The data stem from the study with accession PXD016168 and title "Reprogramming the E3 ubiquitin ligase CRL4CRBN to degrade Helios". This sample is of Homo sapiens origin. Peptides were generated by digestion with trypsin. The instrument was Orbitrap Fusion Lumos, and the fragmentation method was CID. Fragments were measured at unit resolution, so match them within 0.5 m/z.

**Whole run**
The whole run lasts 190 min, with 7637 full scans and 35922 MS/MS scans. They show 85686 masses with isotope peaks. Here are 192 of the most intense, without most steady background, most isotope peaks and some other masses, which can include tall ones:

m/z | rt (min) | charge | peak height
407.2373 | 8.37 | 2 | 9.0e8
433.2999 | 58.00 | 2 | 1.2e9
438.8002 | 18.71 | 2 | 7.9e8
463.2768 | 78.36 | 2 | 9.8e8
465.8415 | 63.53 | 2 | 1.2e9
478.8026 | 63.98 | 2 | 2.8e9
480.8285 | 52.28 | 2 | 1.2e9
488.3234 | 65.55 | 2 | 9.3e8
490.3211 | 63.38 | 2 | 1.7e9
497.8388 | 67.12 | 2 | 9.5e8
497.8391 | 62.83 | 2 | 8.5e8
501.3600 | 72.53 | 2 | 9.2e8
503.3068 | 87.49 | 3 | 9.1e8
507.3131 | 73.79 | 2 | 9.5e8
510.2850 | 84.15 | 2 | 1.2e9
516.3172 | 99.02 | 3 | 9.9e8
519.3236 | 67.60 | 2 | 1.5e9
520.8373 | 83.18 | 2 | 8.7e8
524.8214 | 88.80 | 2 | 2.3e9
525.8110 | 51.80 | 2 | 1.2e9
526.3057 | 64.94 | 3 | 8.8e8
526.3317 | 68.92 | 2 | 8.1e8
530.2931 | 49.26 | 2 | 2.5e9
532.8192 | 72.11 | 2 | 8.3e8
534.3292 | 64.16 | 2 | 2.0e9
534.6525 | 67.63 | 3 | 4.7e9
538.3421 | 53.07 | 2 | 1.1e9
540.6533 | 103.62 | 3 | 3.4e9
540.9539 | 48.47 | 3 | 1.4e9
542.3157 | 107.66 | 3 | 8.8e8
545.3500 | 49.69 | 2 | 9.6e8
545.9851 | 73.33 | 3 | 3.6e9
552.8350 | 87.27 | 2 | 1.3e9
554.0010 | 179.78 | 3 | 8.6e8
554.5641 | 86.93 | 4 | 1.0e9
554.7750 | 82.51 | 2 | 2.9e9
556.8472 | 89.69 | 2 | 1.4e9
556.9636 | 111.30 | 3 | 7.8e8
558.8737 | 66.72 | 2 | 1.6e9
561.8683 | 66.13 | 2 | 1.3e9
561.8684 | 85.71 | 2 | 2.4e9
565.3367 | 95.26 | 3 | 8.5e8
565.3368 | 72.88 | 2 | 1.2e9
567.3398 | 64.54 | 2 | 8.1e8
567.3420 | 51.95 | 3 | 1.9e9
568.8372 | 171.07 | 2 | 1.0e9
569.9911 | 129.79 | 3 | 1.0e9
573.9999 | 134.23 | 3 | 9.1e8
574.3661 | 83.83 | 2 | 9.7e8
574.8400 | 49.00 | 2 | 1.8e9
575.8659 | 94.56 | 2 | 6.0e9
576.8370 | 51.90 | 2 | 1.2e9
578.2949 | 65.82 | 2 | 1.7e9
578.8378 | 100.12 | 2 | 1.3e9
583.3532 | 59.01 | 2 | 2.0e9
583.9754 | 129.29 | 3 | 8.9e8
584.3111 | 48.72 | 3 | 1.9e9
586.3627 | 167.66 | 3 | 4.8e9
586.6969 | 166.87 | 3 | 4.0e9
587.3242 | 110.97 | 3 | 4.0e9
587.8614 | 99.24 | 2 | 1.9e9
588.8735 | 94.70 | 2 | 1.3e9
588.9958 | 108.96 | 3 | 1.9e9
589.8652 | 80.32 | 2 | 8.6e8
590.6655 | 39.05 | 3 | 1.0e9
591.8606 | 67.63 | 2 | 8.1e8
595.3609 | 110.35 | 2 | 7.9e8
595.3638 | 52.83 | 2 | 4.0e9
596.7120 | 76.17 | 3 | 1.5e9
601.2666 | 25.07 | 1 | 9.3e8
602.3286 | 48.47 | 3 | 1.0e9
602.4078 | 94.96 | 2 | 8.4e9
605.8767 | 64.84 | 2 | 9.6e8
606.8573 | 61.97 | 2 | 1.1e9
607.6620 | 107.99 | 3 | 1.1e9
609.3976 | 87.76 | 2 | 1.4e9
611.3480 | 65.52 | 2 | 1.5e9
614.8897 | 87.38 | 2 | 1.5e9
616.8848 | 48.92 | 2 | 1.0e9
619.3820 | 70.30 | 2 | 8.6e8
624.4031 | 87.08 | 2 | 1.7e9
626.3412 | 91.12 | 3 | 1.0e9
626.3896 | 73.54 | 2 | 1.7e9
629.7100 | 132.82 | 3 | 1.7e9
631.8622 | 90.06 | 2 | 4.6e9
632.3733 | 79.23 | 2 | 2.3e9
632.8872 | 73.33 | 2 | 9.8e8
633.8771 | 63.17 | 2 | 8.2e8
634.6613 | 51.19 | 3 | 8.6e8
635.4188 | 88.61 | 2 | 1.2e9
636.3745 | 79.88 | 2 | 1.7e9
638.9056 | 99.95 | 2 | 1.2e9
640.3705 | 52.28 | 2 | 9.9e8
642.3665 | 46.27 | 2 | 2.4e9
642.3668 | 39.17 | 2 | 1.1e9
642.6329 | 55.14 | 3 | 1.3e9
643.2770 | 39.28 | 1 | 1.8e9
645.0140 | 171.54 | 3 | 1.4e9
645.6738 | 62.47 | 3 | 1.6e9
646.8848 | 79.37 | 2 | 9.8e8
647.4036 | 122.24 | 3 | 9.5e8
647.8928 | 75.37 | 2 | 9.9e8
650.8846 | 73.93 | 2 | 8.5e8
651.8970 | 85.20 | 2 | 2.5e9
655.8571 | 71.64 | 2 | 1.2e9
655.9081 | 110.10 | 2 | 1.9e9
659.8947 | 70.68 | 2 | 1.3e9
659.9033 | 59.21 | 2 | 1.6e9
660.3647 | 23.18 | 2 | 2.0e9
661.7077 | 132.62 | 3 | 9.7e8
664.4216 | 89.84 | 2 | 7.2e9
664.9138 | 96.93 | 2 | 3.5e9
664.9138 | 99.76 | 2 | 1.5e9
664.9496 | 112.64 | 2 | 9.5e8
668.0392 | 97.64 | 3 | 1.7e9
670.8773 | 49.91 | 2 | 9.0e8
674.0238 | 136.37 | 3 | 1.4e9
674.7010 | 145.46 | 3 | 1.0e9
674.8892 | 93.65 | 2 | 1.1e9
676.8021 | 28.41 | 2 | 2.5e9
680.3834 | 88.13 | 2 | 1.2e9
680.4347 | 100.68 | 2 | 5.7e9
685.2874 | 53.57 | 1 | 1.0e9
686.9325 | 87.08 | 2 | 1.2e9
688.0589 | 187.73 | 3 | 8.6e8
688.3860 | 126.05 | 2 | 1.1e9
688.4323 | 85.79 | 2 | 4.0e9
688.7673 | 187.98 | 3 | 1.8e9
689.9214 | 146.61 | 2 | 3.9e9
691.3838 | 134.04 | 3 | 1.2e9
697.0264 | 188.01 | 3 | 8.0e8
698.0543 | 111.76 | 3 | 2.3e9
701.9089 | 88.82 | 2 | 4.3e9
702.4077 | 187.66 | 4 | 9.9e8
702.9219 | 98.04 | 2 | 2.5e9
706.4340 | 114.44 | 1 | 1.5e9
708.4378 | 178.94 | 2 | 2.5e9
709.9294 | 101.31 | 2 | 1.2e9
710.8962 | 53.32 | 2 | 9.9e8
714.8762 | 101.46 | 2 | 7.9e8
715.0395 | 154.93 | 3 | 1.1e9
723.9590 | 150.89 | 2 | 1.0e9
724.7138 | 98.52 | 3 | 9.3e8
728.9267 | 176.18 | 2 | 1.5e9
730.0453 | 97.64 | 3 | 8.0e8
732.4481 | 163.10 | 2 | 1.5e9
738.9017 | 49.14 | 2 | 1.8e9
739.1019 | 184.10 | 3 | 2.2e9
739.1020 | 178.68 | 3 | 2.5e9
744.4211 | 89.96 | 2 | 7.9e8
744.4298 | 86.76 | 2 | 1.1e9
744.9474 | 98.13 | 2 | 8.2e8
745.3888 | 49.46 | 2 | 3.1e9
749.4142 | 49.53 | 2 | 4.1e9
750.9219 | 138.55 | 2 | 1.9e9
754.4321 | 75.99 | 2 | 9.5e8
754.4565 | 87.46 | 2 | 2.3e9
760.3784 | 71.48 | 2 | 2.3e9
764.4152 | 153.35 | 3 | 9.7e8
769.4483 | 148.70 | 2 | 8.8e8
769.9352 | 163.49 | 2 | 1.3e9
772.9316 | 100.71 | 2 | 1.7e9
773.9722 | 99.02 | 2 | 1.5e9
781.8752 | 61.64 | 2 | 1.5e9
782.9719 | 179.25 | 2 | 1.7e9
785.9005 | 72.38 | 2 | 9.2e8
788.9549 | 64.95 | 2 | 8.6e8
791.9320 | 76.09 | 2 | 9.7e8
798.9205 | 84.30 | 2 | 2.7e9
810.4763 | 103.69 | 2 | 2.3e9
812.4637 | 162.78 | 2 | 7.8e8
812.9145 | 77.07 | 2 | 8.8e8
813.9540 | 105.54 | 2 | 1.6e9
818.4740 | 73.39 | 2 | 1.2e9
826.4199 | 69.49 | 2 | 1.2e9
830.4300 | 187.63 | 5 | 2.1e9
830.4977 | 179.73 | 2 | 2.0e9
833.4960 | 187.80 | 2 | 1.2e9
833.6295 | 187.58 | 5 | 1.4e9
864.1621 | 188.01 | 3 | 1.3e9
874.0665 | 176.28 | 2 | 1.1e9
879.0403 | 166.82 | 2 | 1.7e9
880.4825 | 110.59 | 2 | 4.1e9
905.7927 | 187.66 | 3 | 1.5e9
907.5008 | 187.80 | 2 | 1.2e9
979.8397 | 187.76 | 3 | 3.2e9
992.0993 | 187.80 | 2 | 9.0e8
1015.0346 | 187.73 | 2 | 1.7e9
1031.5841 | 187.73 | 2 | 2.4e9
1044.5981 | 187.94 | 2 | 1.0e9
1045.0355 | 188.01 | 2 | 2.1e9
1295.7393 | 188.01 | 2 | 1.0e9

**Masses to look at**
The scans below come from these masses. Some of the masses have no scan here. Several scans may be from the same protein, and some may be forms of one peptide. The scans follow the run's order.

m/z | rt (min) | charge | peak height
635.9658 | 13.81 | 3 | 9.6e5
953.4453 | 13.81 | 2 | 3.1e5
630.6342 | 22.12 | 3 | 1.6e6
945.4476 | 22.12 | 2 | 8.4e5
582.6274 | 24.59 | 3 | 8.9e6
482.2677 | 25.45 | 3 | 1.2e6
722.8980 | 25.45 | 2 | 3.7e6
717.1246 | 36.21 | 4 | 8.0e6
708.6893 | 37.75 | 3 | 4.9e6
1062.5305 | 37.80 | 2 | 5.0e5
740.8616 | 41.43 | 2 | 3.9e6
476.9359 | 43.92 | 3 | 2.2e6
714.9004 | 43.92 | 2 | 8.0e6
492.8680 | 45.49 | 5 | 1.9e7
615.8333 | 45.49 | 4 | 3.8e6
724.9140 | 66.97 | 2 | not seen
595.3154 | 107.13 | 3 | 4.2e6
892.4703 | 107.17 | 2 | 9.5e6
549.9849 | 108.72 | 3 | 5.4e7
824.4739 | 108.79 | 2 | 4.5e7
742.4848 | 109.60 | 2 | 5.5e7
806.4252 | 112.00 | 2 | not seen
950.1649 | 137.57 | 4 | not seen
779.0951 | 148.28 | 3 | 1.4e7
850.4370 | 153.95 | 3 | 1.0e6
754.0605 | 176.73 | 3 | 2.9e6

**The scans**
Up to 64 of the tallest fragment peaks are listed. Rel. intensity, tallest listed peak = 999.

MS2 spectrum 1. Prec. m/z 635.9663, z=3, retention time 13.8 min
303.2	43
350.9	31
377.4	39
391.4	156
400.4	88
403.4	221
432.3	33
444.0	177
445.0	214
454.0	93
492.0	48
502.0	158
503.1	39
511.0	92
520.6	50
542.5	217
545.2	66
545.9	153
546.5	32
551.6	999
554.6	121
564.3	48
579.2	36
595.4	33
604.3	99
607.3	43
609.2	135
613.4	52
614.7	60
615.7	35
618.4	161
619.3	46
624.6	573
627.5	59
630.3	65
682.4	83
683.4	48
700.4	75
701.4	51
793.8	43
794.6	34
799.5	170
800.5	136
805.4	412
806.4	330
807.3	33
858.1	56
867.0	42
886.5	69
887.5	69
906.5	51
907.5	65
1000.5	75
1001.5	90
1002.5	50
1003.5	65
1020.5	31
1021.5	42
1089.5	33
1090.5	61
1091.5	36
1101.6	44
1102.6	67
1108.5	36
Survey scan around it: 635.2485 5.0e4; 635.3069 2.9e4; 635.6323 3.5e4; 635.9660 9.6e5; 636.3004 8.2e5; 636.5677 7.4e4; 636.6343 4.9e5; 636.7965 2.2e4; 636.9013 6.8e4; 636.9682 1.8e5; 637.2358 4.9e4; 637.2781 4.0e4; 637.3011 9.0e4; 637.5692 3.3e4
Plausible peptides:
* [TMT6plex]-GNPDSVSNTPEM[Oxidation]EQR: 99%
Protein: Nuclear valosin-containing protein-like (NVL, O15381)
Peaks accounted for:
| m/z | ion |
|---|---|
| 303.2 | y2 |
| 400.4 | b6^2+ |
| 403.4 | y6^2+ |
| 432.3 | y3 |
| 444.0 | b7^2+ |
| 454.0 | y7^2+ |
| 511.0 | y8^2+ |
| 542.5 | b9-H2O^2+ |
| 551.6 | b9^2+ |
| 554.6 | y9^2+ |
| 579.2 | y4 |
| 613.4 | b4 |
| 682.4 | b5-H2O |
| 700.4 | b5 |
| 799.5 | b6 |
| 805.4 | y6 |
| 886.5 | b7 |
| 906.5 | y7 |
| 1000.5 | b8 |
| 1003.5 | y8-NH3 |
| 1020.5 | y8 |
| 1089.5 | y9-H2O |
| 1090.5 | y9-NH3 |
| 1091.5 | y9-NH3 M+1 |
| 1101.6 | b9 |

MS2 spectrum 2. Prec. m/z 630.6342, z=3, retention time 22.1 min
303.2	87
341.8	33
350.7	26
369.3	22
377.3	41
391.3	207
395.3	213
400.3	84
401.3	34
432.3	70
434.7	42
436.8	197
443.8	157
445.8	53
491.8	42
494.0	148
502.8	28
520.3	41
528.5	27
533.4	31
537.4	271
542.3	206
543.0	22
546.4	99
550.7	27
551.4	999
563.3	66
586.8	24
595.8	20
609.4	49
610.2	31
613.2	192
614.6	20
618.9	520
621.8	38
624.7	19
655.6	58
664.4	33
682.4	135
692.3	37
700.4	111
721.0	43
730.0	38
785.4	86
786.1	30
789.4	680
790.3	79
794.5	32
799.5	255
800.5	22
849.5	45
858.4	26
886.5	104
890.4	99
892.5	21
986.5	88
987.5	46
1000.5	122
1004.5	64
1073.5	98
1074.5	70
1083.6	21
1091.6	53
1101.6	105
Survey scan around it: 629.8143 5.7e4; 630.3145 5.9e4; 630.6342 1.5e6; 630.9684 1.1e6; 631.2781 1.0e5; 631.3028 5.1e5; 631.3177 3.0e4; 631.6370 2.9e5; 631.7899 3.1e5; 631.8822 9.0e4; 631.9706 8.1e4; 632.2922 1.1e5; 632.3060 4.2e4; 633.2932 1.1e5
Compared with scan 1, this peptide measures about 16.00 Da lighter. Shared peaks include that scan's b6^2+, b7, b7^2+, b8, b9, b9^2+, y2 and y3. Moved by the same mass, divided by the ion's charge: that scan's y4 to 563.3, y6 to 789.4, y6^2+ to 395.3, y7 to 890.4, y7^2+ to 445.8.
Plausible peptides:
* [TMT6plex]-GNPDSVSNTPEMEQR: 99%
Protein: Nuclear valosin-containing protein-like (NVL, O15381)
Peaks accounted for:
| m/z | ion |
|---|---|
| 303.2 | y2 |
| 395.3 | y6^2+ |
| 400.3 | b6^2+ |
| 432.3 | y3 |
| 436.8 | y7-H2O^2+ |
| 443.8 | b7^2+ |
| 445.8 | y7^2+ |
| 494.0 | y8-H2O^2+ |
| 502.8 | y8^2+ |
| 537.4 | y9-H2O^2+ |
| 542.3 | b9-H2O^2+ |
| 546.4 | y9^2+ |
| 551.4 | b9^2+ |
| 563.3 | y4 |
| 664.4 | b11^2+ |
| 682.4 | b5-H2O |
| 692.3 | y5 |
| 700.4 | b5 |
| 730.0 | b12^2+ |
| 785.4 | b13-H2O^2+ |
| 789.4 | y6 |
| 790.3 | y6 M+1 |
| 799.5 | b6 |
| 800.5 | b6 M+1 |
| 886.5 | b7 |
| 890.4 | y7 |
| 986.5 | y8-H2O |
| 1000.5 | b8 |
| 1004.5 | y8 |
| 1073.5 | y9-H2O |
| 1083.6 | b9-H2O |
| 1091.6 | y9 |
| 1101.6 | b9 |

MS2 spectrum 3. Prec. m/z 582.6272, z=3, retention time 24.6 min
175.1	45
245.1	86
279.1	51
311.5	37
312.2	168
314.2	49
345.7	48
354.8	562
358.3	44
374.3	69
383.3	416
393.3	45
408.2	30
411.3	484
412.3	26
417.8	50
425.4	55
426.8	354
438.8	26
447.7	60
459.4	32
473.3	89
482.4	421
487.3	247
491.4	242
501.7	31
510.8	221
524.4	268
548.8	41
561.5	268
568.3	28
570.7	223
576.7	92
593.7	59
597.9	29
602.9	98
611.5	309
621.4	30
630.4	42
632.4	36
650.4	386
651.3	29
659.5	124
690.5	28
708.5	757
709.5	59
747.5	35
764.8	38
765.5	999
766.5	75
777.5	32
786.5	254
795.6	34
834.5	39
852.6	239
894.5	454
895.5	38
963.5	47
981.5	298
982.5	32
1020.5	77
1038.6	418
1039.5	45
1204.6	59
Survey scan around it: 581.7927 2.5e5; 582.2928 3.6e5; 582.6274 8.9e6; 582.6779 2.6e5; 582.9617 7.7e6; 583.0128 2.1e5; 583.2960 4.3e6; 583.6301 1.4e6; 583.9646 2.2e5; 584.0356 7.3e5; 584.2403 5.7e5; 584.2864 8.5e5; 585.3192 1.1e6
Plausible peptides:
* [TMT6plex]-QEYDESGPSIVHR: 99%
Protein: Actin, cytoplasmic 1 (ACTB, P60709) (or a close relative)
Peaks accounted for:
| m/z | ion |
|---|---|
| 175.1 | y1 |
| 312.2 | y2 |
| 345.7 | y6-H2O^2+ |
| 354.8 | y6^2+ |
| 358.3 | b1 |
| 383.3 | y7^2+ |
| 393.3 | y3-H2O |
| 411.3 | y3 |
| 412.3 | y3 M+1 |
| 417.8 | y8-H2O^2+ |
| 426.8 | y8^2+ |
| 459.4 | a2 |
| 482.4 | b6-H2O^2+ or y9-H2O^2+ |
| 487.3 | b2 |
| 491.4 | y9^2+ or b6^2+ |
| 510.8 | b7-H2O^2+ |
| 524.4 | y4 |
| 548.8 | y10^2+ |
| 568.3 | b8^2+ |
| 576.7 | precursor-H2O^3+ |
| 602.9 | b9-H2O^2+ |
| 611.5 | y5 |
| 621.4 | y11-H2O^2+ |
| 630.4 | y11^2+ |
| 632.4 | b3-H2O |
| 650.4 | b3 |
| 651.3 | b3 M+1 |
| 659.5 | b10-H2O^2+ |
| 690.5 | y6-H2O |
| 708.5 | y6 |
| 709.5 | y6 M+1 |
| 765.5 | y7 or b4 |
| 777.5 | b12-H2O^2+ |
| 786.5 | b12^2+ |
| 834.5 | y8-H2O |
| 852.6 | y8 |
| 894.5 | b5 |
| 895.5 | b5 M+1 |
| 981.5 | b6 or y9 |
| 1020.5 | b7-H2O |
| 1038.6 | b7 |
| 1039.5 | b7 M+1 |
| 1204.6 | b9-H2O |

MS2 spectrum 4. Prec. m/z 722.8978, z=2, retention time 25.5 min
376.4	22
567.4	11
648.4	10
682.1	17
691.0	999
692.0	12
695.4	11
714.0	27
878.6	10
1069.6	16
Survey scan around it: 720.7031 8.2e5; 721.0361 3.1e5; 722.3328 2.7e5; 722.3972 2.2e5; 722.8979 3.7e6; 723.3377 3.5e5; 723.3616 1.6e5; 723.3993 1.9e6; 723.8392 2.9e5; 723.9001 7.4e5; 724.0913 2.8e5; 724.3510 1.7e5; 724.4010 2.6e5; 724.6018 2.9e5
Plausible peptides:
* [TMT6plex]-SSYGAM[Oxidation]QVK[TMT6plex]: 90%
Protein: Terminal nucleotidyltransferase 4B (TENT4B, Q8NDF8) (or a close relative)
Peaks accounted for:
| m/z | ion |
|---|---|
| 567.4 | b3 |
| 695.4 | b5 |
| 714.0 | precursor-H2O^2+ |
| 878.6 | y6 |
| 1069.6 | b8 |

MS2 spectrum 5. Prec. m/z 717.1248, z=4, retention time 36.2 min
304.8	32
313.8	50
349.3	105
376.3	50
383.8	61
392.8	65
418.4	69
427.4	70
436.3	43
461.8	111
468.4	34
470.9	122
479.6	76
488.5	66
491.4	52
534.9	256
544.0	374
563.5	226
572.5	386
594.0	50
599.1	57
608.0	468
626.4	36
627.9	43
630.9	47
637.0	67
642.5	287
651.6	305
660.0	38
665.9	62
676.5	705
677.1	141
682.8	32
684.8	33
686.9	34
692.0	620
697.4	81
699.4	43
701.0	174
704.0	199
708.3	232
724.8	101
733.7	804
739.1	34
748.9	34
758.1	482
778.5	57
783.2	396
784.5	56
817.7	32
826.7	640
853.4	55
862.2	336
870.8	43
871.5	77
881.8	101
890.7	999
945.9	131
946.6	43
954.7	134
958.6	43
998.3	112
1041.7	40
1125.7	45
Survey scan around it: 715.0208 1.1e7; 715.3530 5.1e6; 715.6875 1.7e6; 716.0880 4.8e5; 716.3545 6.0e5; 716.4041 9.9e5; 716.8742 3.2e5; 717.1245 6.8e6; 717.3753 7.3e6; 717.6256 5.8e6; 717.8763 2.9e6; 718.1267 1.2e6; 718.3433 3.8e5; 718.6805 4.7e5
Plausible peptides:
* [TMT6plex]-THSAASSSQGASVNPEPLHSSLDK[TMT6plex]: 99%
Protein: Hamartin (TSC1, Q92574)
Peaks accounted for:
| m/z | ion |
|---|---|
| 313.8 | b4^2+ |
| 349.3 | b5^2+ |
| 376.3 | y1 |
| 392.8 | b6^2+ |
| 436.3 | b7^2+ |
| 468.4 | b2 |
| 470.9 | b8-H2O^2+ |
| 491.4 | y2 |
| 544.0 | b9^2+ |
| 563.5 | y8^2+ or b10-H2O^2+ |
| 572.5 | b10^2+ |
| 608.0 | b11^2+ |
| 626.4 | b4 |
| 642.5 | b12-H2O^2+ |
| 651.6 | b12^2+ |
| 676.5 | y10^2+ |
| 692.0 | b13-H2O^2+ |
| 697.4 | b5 |
| 701.0 | b13^2+ |
| 733.7 | y11^2+ |
| 758.1 | b14^2+ |
| 778.5 | y5 |
| 783.2 | y12^2+ |
| 784.5 | b6 |
| 826.7 | y13^2+ |
| 862.2 | y14^2+ |
| 871.5 | b7 |
| 881.8 | y15-H2O^2+ or y15-NH3^2+ |
| 890.7 | y15^2+ |
| 945.9 | y16-H2O^2+ or y16-NH3^2+ |
| 954.7 | y16^2+ |
| 958.6 | b8 |
| 998.3 | y17^2+ |
| 1041.7 | y18^2+ |
| 1125.7 | y8 |

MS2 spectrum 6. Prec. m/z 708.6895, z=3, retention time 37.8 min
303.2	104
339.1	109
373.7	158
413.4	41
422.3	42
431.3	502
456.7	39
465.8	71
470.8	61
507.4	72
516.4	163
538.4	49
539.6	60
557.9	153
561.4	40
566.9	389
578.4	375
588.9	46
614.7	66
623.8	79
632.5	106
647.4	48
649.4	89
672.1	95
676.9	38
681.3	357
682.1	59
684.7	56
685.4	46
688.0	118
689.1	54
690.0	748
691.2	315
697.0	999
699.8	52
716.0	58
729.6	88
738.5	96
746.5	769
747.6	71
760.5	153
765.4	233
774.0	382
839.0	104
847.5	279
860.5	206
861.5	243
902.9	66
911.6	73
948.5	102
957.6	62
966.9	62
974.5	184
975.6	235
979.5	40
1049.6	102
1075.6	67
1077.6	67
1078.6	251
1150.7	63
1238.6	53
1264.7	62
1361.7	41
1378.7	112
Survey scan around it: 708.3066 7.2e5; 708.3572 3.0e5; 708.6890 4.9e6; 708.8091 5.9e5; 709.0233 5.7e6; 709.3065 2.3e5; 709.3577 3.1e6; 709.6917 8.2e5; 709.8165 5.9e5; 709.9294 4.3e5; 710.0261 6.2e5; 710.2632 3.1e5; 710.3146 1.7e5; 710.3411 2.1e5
Plausible peptides:
* [TMT6plex]-SQSDLTSTTNNPAFQQR: 99%
Protein: Histone acetyltransferase KAT6B (KAT6B, Q8WYB5)
Peaks accounted for:
| m/z | ion |
|---|---|
| 303.2 | y2 |
| 373.7 | y6^2+ |
| 413.4 | y3-H2O |
| 431.3 | y3 |
| 516.4 | b8-H2O^2+ |
| 538.4 | y9^2+ |
| 561.4 | y4-NH3 |
| 566.9 | b9-H2O^2+ |
| 578.4 | y4 |
| 588.9 | y10^2+ |
| 632.5 | y11^2+ |
| 647.4 | b4 |
| 649.4 | y5 |
| 690.0 | b11^2+ |
| 729.6 | b12-H2O^2+ |
| 738.5 | b12^2+ |
| 746.5 | y6 |
| 747.6 | y6 M+1 |
| 760.5 | b5 |
| 774.0 | b13^2+ |
| 847.5 | b14^2+ |
| 860.5 | y7 |
| 861.5 | b6 |
| 911.6 | b15^2+ |
| 948.5 | b7 |
| 974.5 | y8 |
| 975.6 | b16^2+ |
| 1049.6 | b8 |
| 1075.6 | y9 |
| 1150.7 | b9 |
| 1264.7 | b10 |
| 1361.7 | b11-NH3 |
| 1378.7 | b11 |

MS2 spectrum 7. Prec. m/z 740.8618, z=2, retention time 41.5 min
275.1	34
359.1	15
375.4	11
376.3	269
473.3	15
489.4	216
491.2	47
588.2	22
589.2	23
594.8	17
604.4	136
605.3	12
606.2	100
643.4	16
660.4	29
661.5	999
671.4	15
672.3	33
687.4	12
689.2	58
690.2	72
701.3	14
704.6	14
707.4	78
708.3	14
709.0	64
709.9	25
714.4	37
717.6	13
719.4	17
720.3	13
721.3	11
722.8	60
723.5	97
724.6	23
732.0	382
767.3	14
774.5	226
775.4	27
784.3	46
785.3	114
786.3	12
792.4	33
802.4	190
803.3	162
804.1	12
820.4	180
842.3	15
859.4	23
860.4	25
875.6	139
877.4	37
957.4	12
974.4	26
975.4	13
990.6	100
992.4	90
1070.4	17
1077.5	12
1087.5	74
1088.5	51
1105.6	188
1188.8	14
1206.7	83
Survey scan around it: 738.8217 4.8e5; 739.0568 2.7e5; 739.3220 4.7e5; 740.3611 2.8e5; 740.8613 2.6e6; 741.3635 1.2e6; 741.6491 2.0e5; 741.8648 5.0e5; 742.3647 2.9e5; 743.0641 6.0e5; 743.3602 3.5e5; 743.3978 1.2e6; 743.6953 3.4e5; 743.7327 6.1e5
Plausible peptides:
* C[Carbamidomethyl]NTDDTIGDLK[TMT6plex]: 99%
Protein: Ubiquitin-like protein 5 (UBL5, Q9BZL1)
Peaks accounted for:
| m/z | ion |
|---|---|
| 275.1 | b2 |
| 376.3 | y1 |
| 489.4 | y2 |
| 491.2 | b4 |
| 588.2 | b5-H2O |
| 589.2 | b5-NH3 |
| 604.4 | y3 |
| 605.3 | y3 M+1 |
| 606.2 | b5 |
| 661.5 | y4 |
| 689.2 | b6-H2O |
| 690.2 | b6-NH3 |
| 707.4 | b6 |
| 708.3 | b6 M+1 |
| 732.0 | precursor-H2O^2+ |
| 774.5 | y5 |
| 775.4 | y5 M+1 |
| 792.4 | a7 |
| 802.4 | b7-H2O |
| 820.4 | b7 |
| 859.4 | b8-H2O |
| 860.4 | b8-NH3 |
| 875.6 | y6 |
| 877.4 | b8 |
| 974.4 | b9-H2O |
| 990.6 | y7 |
| 992.4 | b9 |
| 1087.5 | b10-H2O |
| 1105.6 | y8 or b10 |
| 1206.7 | y9 |

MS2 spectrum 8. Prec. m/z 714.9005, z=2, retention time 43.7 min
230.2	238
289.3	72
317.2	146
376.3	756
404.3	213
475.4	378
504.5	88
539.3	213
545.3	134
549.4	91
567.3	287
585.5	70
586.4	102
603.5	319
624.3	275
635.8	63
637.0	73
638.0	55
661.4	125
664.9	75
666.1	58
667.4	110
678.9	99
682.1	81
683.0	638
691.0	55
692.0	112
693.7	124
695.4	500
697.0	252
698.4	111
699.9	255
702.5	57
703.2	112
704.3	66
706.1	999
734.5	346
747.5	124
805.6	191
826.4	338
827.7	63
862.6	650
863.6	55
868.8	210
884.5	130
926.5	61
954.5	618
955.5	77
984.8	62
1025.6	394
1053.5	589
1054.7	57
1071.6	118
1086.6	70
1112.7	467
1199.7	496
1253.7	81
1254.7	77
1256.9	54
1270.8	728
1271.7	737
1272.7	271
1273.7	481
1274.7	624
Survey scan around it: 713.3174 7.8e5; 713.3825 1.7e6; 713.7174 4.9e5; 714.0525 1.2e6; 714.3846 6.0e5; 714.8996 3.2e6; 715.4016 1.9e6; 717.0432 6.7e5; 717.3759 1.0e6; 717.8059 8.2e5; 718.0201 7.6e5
Against scan 4, this peptide measures about 15.99 Da lighter. Shared peaks include scan 4's b3 and b5. Moved by the same mass: scan 4's b8 to 1053.5, y6 to 862.6.
Plausible peptides:
* [TMT6plex]-SSYGAMQVK[TMT6plex]: 99%
Protein: Terminal nucleotidyltransferase 4B (TENT4B, Q8NDF8) (or a close relative)
Peaks accounted for:
| m/z | ion |
|---|---|
| 289.3 | a1 |
| 317.2 | b1 |
| 376.3 | y1 or a2 |
| 404.3 | b2 |
| 475.4 | y2 |
| 539.3 | a3 |
| 549.4 | b3-H2O |
| 567.3 | b3 |
| 585.5 | y3-H2O |
| 586.4 | y3-NH3 |
| 603.5 | y3 |
| 624.3 | b4 |
| 667.4 | a5 |
| 695.4 | b5 |
| 706.1 | precursor-H2O^2+ |
| 734.5 | y4 |
| 805.6 | y5 |
| 826.4 | b6 |
| 862.6 | y6 |
| 863.6 | y6 M+1 |
| 926.5 | a7 |
| 954.5 | b7 |
| 955.5 | b7 M+1 |
| 1025.6 | y7 |
| 1053.5 | b8 |
| 1054.7 | b8 M+1 |
| 1112.7 | y8 |

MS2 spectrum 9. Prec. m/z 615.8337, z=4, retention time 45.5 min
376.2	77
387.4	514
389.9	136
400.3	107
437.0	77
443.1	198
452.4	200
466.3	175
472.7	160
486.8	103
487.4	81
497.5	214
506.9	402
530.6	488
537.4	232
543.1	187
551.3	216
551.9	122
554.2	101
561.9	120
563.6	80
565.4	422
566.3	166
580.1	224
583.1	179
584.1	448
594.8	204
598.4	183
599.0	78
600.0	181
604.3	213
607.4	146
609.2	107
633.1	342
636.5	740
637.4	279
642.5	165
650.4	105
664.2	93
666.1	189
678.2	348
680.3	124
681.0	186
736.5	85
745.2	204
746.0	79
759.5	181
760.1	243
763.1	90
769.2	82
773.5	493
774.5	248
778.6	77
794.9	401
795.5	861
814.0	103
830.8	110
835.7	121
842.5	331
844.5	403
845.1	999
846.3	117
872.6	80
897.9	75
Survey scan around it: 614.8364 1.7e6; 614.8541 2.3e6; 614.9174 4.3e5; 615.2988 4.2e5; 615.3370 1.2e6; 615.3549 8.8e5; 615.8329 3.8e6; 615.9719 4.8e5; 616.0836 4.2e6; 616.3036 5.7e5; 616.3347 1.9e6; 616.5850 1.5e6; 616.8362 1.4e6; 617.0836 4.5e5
Plausible peptides:
* [TMT6plex]-AVHLQGHEGPVYAVHAVYQR: 99%
Protein: Elongator complex protein 2 (ELP2, Q6IA86)
Peaks accounted for:
| m/z | ion |
|---|---|
| 387.4 | y6^2+ |
| 389.9 | b5^2+ |
| 400.3 | b2 |
| 437.0 | y7^2+ |
| 466.3 | y3 |
| 506.9 | b12^3+ |
| 530.6 | b13^3+ |
| 537.4 | b3 |
| 565.4 | y4 |
| 566.3 | y4 M+1 |
| 580.1 | b9^2+ |
| 633.1 | b16^3+ |
| 636.5 | y5 |
| 637.4 | y5 M+1 |
| 650.4 | b4 |
| 678.2 | b11^2+ |
| 745.2 | y13^2+ |
| 759.5 | b12^2+ |
| 773.5 | y6 |
| 774.5 | y6 M+1 |
| 778.6 | b5 |
| 794.9 | b13^2+ |
| 835.7 | b6 or b14-H2O^2+ |
| 844.5 | b14^2+ |
| 872.6 | y7 |

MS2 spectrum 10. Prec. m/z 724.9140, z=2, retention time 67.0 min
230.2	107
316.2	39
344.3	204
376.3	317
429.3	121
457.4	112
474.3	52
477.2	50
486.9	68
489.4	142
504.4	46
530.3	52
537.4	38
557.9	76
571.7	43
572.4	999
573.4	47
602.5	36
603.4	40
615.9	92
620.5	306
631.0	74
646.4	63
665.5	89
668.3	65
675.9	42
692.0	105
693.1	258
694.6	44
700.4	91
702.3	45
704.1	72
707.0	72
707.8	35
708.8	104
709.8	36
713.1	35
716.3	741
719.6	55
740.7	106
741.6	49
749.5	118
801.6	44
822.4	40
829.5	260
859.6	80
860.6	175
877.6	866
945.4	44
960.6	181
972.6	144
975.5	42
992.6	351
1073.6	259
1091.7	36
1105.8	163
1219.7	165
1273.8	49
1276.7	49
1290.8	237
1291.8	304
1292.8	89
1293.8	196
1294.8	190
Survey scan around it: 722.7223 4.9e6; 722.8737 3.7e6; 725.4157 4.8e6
Plausible peptides:
* [TMT6plex]-NIDQEMLK[TMT6plex]: 99%
Protein: COP9 signalosome complex subunit 3 (COPS3, Q9UNS2)
Peaks accounted for:
| m/z | ion |
|---|---|
| 316.2 | a1 |
| 344.3 | b1 |
| 376.3 | y1 |
| 429.3 | a2 |
| 457.4 | b2 |
| 489.4 | y2 |
| 572.4 | b3 |
| 573.4 | b3 M+1 |
| 602.5 | y3-H2O |
| 603.4 | y3-NH3 |
| 620.5 | y3 |
| 700.4 | b4 |
| 716.3 | precursor-H2O^2+ |
| 749.5 | y4 |
| 801.6 | a5 |
| 829.5 | b5 |
| 859.6 | y5-H2O |
| 860.6 | y5-NH3 |
| 877.6 | y5 |
| 960.6 | b6 |
| 975.5 | y6-NH3 |
| 992.6 | y6 |
| 1073.6 | b7 |
| 1105.8 | y7 |

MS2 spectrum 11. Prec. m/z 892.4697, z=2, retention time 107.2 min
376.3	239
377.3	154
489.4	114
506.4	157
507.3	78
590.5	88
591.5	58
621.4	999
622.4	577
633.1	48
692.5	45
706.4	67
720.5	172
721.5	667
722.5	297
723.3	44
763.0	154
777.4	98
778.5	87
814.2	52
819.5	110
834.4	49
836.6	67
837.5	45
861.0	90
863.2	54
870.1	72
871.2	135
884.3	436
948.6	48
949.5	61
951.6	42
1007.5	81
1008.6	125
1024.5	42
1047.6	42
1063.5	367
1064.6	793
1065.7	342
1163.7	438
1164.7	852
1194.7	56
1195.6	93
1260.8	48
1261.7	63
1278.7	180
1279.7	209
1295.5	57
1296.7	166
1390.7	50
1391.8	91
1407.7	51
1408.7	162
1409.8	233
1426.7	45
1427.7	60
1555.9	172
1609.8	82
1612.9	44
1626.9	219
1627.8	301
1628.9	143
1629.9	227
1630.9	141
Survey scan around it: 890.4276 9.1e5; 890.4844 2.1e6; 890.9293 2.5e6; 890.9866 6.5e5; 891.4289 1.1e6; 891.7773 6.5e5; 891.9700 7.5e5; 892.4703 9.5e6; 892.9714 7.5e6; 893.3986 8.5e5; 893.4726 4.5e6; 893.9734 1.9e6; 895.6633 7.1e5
Plausible peptides:
* [TMT6plex]-FEDVGGNDMTLK[TMT6plex]: 99%
Protein: Nuclear valosin-containing protein-like (NVL, O15381)
Peaks accounted for:
| m/z | ion |
|---|---|
| 376.3 | y1 |
| 377.3 | b1 |
| 489.4 | y2 |
| 506.4 | b2 |
| 590.5 | y3 |
| 621.4 | b3 |
| 692.5 | a4 |
| 720.5 | b4 |
| 721.5 | y4 |
| 722.5 | y4 M+1 |
| 777.4 | b5 |
| 819.5 | y5-NH3 |
| 834.4 | b6 |
| 836.6 | y5 |
| 837.5 | y5 M+1 |
| 948.6 | b7 |
| 1007.5 | y7 |
| 1047.6 | y8-NH3 |
| 1063.5 | b8 |
| 1064.6 | y8 |
| 1065.7 | y8 M+1 |
| 1163.7 | y9 |
| 1194.7 | b9 |
| 1260.8 | y10-H2O |
| 1261.7 | y10-NH3 |
| 1278.7 | y10 |
| 1295.5 | b10 |
| 1407.7 | y11 |
| 1408.7 | b11 |

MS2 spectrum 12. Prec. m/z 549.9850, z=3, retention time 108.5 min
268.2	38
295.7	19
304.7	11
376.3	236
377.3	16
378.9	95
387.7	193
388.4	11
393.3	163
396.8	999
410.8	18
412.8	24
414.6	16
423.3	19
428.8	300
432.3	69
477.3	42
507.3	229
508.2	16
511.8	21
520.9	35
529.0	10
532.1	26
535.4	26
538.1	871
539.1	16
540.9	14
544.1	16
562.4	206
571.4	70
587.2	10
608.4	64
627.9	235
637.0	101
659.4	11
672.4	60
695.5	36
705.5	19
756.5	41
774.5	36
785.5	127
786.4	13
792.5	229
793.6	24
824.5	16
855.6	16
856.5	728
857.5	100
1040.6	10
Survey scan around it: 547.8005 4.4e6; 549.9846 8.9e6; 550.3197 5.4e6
Plausible peptides:
* [TMT6plex]-EIT[Formyl]ALAPSTMK[TMT6plex]: 85%
* anything else: 15%
Protein: Actin, cytoplasmic 1 (ACTB, P60709) (or a close relative)
Peaks accounted for:
| m/z | ion |
|---|---|
| 376.3 | y1 |
| 377.3 | y1 M+1 |
| 387.7 | y5-H2O^2+ |
| 393.3 | b5^2+ |
| 396.8 | y5^2+ |
| 428.8 | b6^2+ |
| 432.3 | y6^2+ |
| 477.3 | b7^2+ |
| 507.3 | y2 |
| 508.2 | y2 M+1 |
| 511.8 | b8-H2O^2+ |
| 520.9 | b8^2+ |
| 562.4 | b9-H2O^2+ |
| 571.4 | b9^2+ |
| 608.4 | y3 |
| 627.9 | b10-H2O^2+ |
| 672.4 | b4 |
| 695.5 | y4 |
| 774.5 | y5-H2O |
| 785.5 | b5 |
| 786.4 | b5 M+1 |
| 792.5 | y5 |
| 793.6 | y5 M+1 |
| 856.5 | b6 |
| 857.5 | b6 M+1 |
| 1040.6 | b8 |

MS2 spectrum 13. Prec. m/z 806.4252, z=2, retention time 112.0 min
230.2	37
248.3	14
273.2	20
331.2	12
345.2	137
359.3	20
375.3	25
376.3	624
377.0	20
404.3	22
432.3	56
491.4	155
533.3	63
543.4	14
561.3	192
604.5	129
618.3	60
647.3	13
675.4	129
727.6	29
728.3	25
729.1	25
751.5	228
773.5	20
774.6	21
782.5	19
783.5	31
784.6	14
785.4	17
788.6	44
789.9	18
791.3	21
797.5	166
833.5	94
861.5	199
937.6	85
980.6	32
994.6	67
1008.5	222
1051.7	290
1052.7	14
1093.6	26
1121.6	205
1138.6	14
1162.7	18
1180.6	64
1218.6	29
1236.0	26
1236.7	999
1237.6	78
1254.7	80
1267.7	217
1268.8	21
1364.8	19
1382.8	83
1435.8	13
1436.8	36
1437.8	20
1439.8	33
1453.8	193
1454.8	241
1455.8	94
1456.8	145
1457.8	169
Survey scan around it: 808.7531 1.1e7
Plausible peptides:
* [TMT6plex]-DSEGGWFIDK[TMT6plex]: 99%
Protein: Nuclear valosin-containing protein-like (NVL, O15381)
Peaks accounted for:
| m/z | ion |
|---|---|
| 345.2 | b1 |
| 359.3 | y1-NH3 |
| 376.3 | y1 |
| 404.3 | a2 |
| 432.3 | b2 |
| 491.4 | y2 |
| 533.3 | a3 |
| 543.4 | b3-H2O |
| 561.3 | b3 |
| 604.5 | y3 |
| 618.3 | b4 |
| 675.4 | b5 |
| 751.5 | y4 |
| 797.5 | precursor-H2O^2+ |
| 833.5 | a6 |
| 861.5 | b6 |
| 937.6 | y5 |
| 980.6 | a7 |
| 994.6 | y6 |
| 1008.5 | b7 |
| 1051.7 | y7 |
| 1052.7 | y7 M+1 |
| 1093.6 | a8 |
| 1121.6 | b8 |
| 1162.7 | y8-H2O |
| 1180.6 | y8 |
| 1218.6 | b9-H2O |
| 1236.7 | b9 |
| 1237.6 | b9 M+1 |
| 1267.7 | y9 |
| 1268.8 | y9 M+1 |

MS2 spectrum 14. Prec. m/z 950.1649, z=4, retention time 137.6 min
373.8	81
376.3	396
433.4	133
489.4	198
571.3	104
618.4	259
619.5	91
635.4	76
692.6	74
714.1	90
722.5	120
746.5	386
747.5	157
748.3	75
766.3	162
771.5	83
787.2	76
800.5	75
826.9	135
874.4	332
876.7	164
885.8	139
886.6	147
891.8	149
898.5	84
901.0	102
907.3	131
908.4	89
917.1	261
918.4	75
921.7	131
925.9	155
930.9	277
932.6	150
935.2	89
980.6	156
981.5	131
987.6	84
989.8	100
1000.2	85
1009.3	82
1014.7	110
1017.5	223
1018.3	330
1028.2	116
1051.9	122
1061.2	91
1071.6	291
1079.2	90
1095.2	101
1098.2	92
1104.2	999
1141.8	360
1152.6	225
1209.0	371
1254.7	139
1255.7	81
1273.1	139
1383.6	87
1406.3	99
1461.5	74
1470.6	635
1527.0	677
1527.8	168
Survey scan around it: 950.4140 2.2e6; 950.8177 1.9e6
Plausible peptides:
* [TMT6plex]-C[Carbamidomethyl]NMMSQC[Carbamidomethyl]LEEEEVEEEDS[Phospho]DREIQELK[TMT6plex]: 90%
Protein: Run domain Beclin-1-interacting and cysteine-rich domain-containing protein (RUBCN, Q92622)
Peaks accounted for:
| m/z | ion |
|---|---|
| 373.8 | y4^2+ |
| 376.3 | y1 |
| 489.4 | y2 |
| 618.4 | y3 |
| 619.5 | y3 M+1 |
| 635.4 | b3 |
| 722.5 | y10-H3PO4^2+ |
| 746.5 | y4 |
| 747.5 | y4 M+1 |
| 766.3 | b4 |
| 771.5 | y10^2+ |
| 787.2 | y11-H3PO4^2+ |
| 925.9 | precursor-H3PO4^4+ |
| 1000.2 | b14^2+ |
| 1014.7 | y14^2+ |
| 1079.2 | y15^2+ |
| 1254.7 | b8 |
| 1255.7 | b8 M+1 |
| 1273.1 | y18^2+ |
| 1383.6 | b9 |
| 1527.0 | b22^2+ |

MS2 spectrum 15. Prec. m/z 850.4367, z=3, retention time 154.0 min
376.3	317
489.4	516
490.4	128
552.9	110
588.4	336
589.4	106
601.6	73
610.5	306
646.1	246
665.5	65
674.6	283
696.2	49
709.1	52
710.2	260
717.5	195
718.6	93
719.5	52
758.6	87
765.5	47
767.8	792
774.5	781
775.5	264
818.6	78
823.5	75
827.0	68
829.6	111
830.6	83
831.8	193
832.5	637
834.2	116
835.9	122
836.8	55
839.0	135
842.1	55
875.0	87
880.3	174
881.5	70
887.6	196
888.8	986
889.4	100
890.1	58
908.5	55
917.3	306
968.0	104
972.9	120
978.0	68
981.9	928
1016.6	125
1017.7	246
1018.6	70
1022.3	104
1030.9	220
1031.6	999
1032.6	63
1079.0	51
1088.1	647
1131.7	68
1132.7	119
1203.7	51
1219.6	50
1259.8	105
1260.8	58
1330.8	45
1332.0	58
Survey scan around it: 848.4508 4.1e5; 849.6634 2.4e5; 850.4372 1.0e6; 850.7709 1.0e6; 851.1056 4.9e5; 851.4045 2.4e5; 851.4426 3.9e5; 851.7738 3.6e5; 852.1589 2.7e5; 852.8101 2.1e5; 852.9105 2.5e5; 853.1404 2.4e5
Plausible peptides:
* [TMT6plex]-TWFTDHSDAGADELGEVIK[TMT6plex]: 99%
Protein: Protein SET (SET, Q01105)
Peaks accounted for:
| m/z | ion |
|---|---|
| 376.3 | y1 |
| 489.4 | y2 |
| 490.4 | y2 M+1 |
| 552.9 | b7^2+ |
| 588.4 | y3 |
| 589.4 | y3 M+1 |
| 610.5 | b8^2+ |
| 646.1 | b9^2+ |
| 665.5 | b10-H2O^2+ |
| 674.6 | b10^2+ |
| 710.2 | b11^2+ |
| 717.5 | y4 |
| 718.6 | y4 M+1 |
| 758.6 | b12-H2O^2+ or y13-NH3^2+ |
| 765.5 | b4 |
| 767.8 | b12^2+ |
| 774.5 | y5 |
| 775.5 | y5 M+1 |
| 831.8 | b13^2+ |
| 835.9 | y14^2+ |
| 880.3 | b5 |
| 881.5 | b5 M+1 |
| 887.6 | y6 |
| 888.8 | b14^2+ |
| 917.3 | b15^2+ |
| 981.9 | b16^2+ |
| 1016.6 | y7 |
| 1030.9 | b17^2+ |
| 1131.7 | y8 |
| 1219.6 | b8 |
| 1259.8 | y10 |
| 1260.8 | y10 M+1 |
| 1330.8 | y11 |

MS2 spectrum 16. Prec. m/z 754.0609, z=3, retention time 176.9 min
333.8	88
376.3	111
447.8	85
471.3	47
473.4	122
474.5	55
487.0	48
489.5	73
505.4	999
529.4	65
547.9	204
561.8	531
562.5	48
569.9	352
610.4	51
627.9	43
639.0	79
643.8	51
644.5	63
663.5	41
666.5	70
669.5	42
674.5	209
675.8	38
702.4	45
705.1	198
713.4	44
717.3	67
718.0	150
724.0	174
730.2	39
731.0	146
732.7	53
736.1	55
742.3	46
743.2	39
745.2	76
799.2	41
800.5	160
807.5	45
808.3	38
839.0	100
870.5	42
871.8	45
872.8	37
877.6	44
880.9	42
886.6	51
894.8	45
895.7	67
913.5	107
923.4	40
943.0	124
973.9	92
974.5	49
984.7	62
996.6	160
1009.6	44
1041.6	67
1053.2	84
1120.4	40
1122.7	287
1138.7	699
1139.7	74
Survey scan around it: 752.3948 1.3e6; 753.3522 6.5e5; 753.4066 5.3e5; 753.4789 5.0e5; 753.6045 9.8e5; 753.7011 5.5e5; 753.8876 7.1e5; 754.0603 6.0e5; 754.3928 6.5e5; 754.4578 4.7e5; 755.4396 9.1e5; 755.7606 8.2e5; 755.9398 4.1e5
Plausible peptides:
* [TMT6plex]-AVEHLDDLPGALSELSDLH: 99%
Protein: Hemoglobin subunit alpha (HBA, P01966, Bos taurus) (or a close relative), a common contaminant
Peaks accounted for:
| m/z | ion |
|---|---|
| 333.8 | b4^2+ |
| 447.8 | b6^2+ |
| 471.3 | y4 |
| 505.4 | b7^2+ |
| 529.4 | b3 |
| 561.8 | b8^2+ |
| 569.9 | y11^2+ |
| 610.4 | b9^2+ |
| 639.0 | b10^2+ |
| 666.5 | b4 |
| 674.5 | b11^2+ |
| 713.4 | y6 |
| 731.0 | b12^2+ |
| 800.5 | y7 |
| 839.0 | b14^2+ |
| 913.5 | y8 |
| 984.7 | y9 |
| 996.6 | b17^2+ |
| 1009.6 | b7 |
| 1041.6 | y10 |
| 1053.2 | b18^2+ |
| 1122.7 | b8 |
| 1138.7 | y11 |
| 1139.7 | y11 M+1 |

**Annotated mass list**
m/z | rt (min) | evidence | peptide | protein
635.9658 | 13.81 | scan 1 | [TMT6plex]-GNPDSVSNTPEM[Oxidation]EQR | NVL
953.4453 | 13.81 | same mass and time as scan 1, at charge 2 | [TMT6plex]-GNPDSVSNTPEM[Oxidation]EQR | NVL
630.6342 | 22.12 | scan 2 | [TMT6plex]-GNPDSVSNTPEMEQR | NVL
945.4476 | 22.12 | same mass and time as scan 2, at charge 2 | [TMT6plex]-GNPDSVSNTPEMEQR | NVL
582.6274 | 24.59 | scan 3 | [TMT6plex]-QEYDESGPSIVHR | ACTB (or a close relative)
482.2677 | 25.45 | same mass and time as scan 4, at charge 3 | [TMT6plex]-SSYGAM[Oxidation]QVK[TMT6plex] | TENT4B (or a close relative)
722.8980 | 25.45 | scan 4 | [TMT6plex]-SSYGAM[Oxidation]QVK[TMT6plex] | TENT4B (or a close relative)
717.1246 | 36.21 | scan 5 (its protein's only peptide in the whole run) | [TMT6plex]-THSAASSSQGASVNPEPLHSSLDK[TMT6plex] | TSC1 (rests on one peptide)
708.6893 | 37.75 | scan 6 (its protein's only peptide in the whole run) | [TMT6plex]-SQSDLTSTTNNPAFQQR | KAT6B (rests on one peptide)
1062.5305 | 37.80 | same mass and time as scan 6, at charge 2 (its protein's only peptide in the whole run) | [TMT6plex]-SQSDLTSTTNNPAFQQR | KAT6B (rests on one peptide)
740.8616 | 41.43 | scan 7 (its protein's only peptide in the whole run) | C[Carbamidomethyl]NTDDTIGDLK[TMT6plex] | UBL5 (rests on one peptide)
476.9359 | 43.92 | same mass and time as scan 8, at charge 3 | [TMT6plex]-SSYGAMQVK[TMT6plex] | TENT4B (or a close relative)
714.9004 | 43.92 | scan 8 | [TMT6plex]-SSYGAMQVK[TMT6plex] | TENT4B (or a close relative)
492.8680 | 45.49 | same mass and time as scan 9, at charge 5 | [TMT6plex]-AVHLQGHEGPVYAVHAVYQR | ELP2
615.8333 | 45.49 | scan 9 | [TMT6plex]-AVHLQGHEGPVYAVHAVYQR | ELP2
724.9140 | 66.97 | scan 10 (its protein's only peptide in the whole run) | [TMT6plex]-NIDQEMLK[TMT6plex] | COPS3 (rests on one peptide)
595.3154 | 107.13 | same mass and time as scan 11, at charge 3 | [TMT6plex]-FEDVGGNDMTLK[TMT6plex] | NVL
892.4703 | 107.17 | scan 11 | [TMT6plex]-FEDVGGNDMTLK[TMT6plex] | NVL
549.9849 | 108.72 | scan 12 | [TMT6plex]-EIT[Formyl]ALAPSTMK[TMT6plex] | ACTB (or a close relative)
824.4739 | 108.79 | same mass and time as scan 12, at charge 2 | [TMT6plex]-EIT[Formyl]ALAPSTMK[TMT6plex] | ACTB (or a close relative)
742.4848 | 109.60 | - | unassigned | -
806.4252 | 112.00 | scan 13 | [TMT6plex]-DSEGGWFIDK[TMT6plex] | NVL
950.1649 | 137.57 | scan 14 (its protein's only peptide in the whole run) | [TMT6plex]-C[Carbamidomethyl]NMMSQC[Carbamidomethyl]LEEEEVEEEDS[Phospho]DREIQELK[TMT6plex] | RUBCN (rests on one peptide)
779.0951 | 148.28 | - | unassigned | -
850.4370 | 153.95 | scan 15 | [TMT6plex]-TWFTDHSDAGADELGEVIK[TMT6plex] | SET
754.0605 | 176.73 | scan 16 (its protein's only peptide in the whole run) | [TMT6plex]-AVEHLDDLPGALSELSDLH | HBA of Bos taurus (or a close relative), a contaminant (rests on one peptide)

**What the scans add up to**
- Scans 1, 2, 11 and 13: 3 peptides of Nuclear valosin-containing protein-like (NVL, O15381). These scans cover residues 130-144, 168-177 and 264-275 of its 856 residues.
- Scans 3 and 12: 2 peptides of Actin, cytoplasmic 1 (ACTB, P60709). These scans cover residues 316-326 and 360-372 of its 375 residues. Each could also come from a close relative.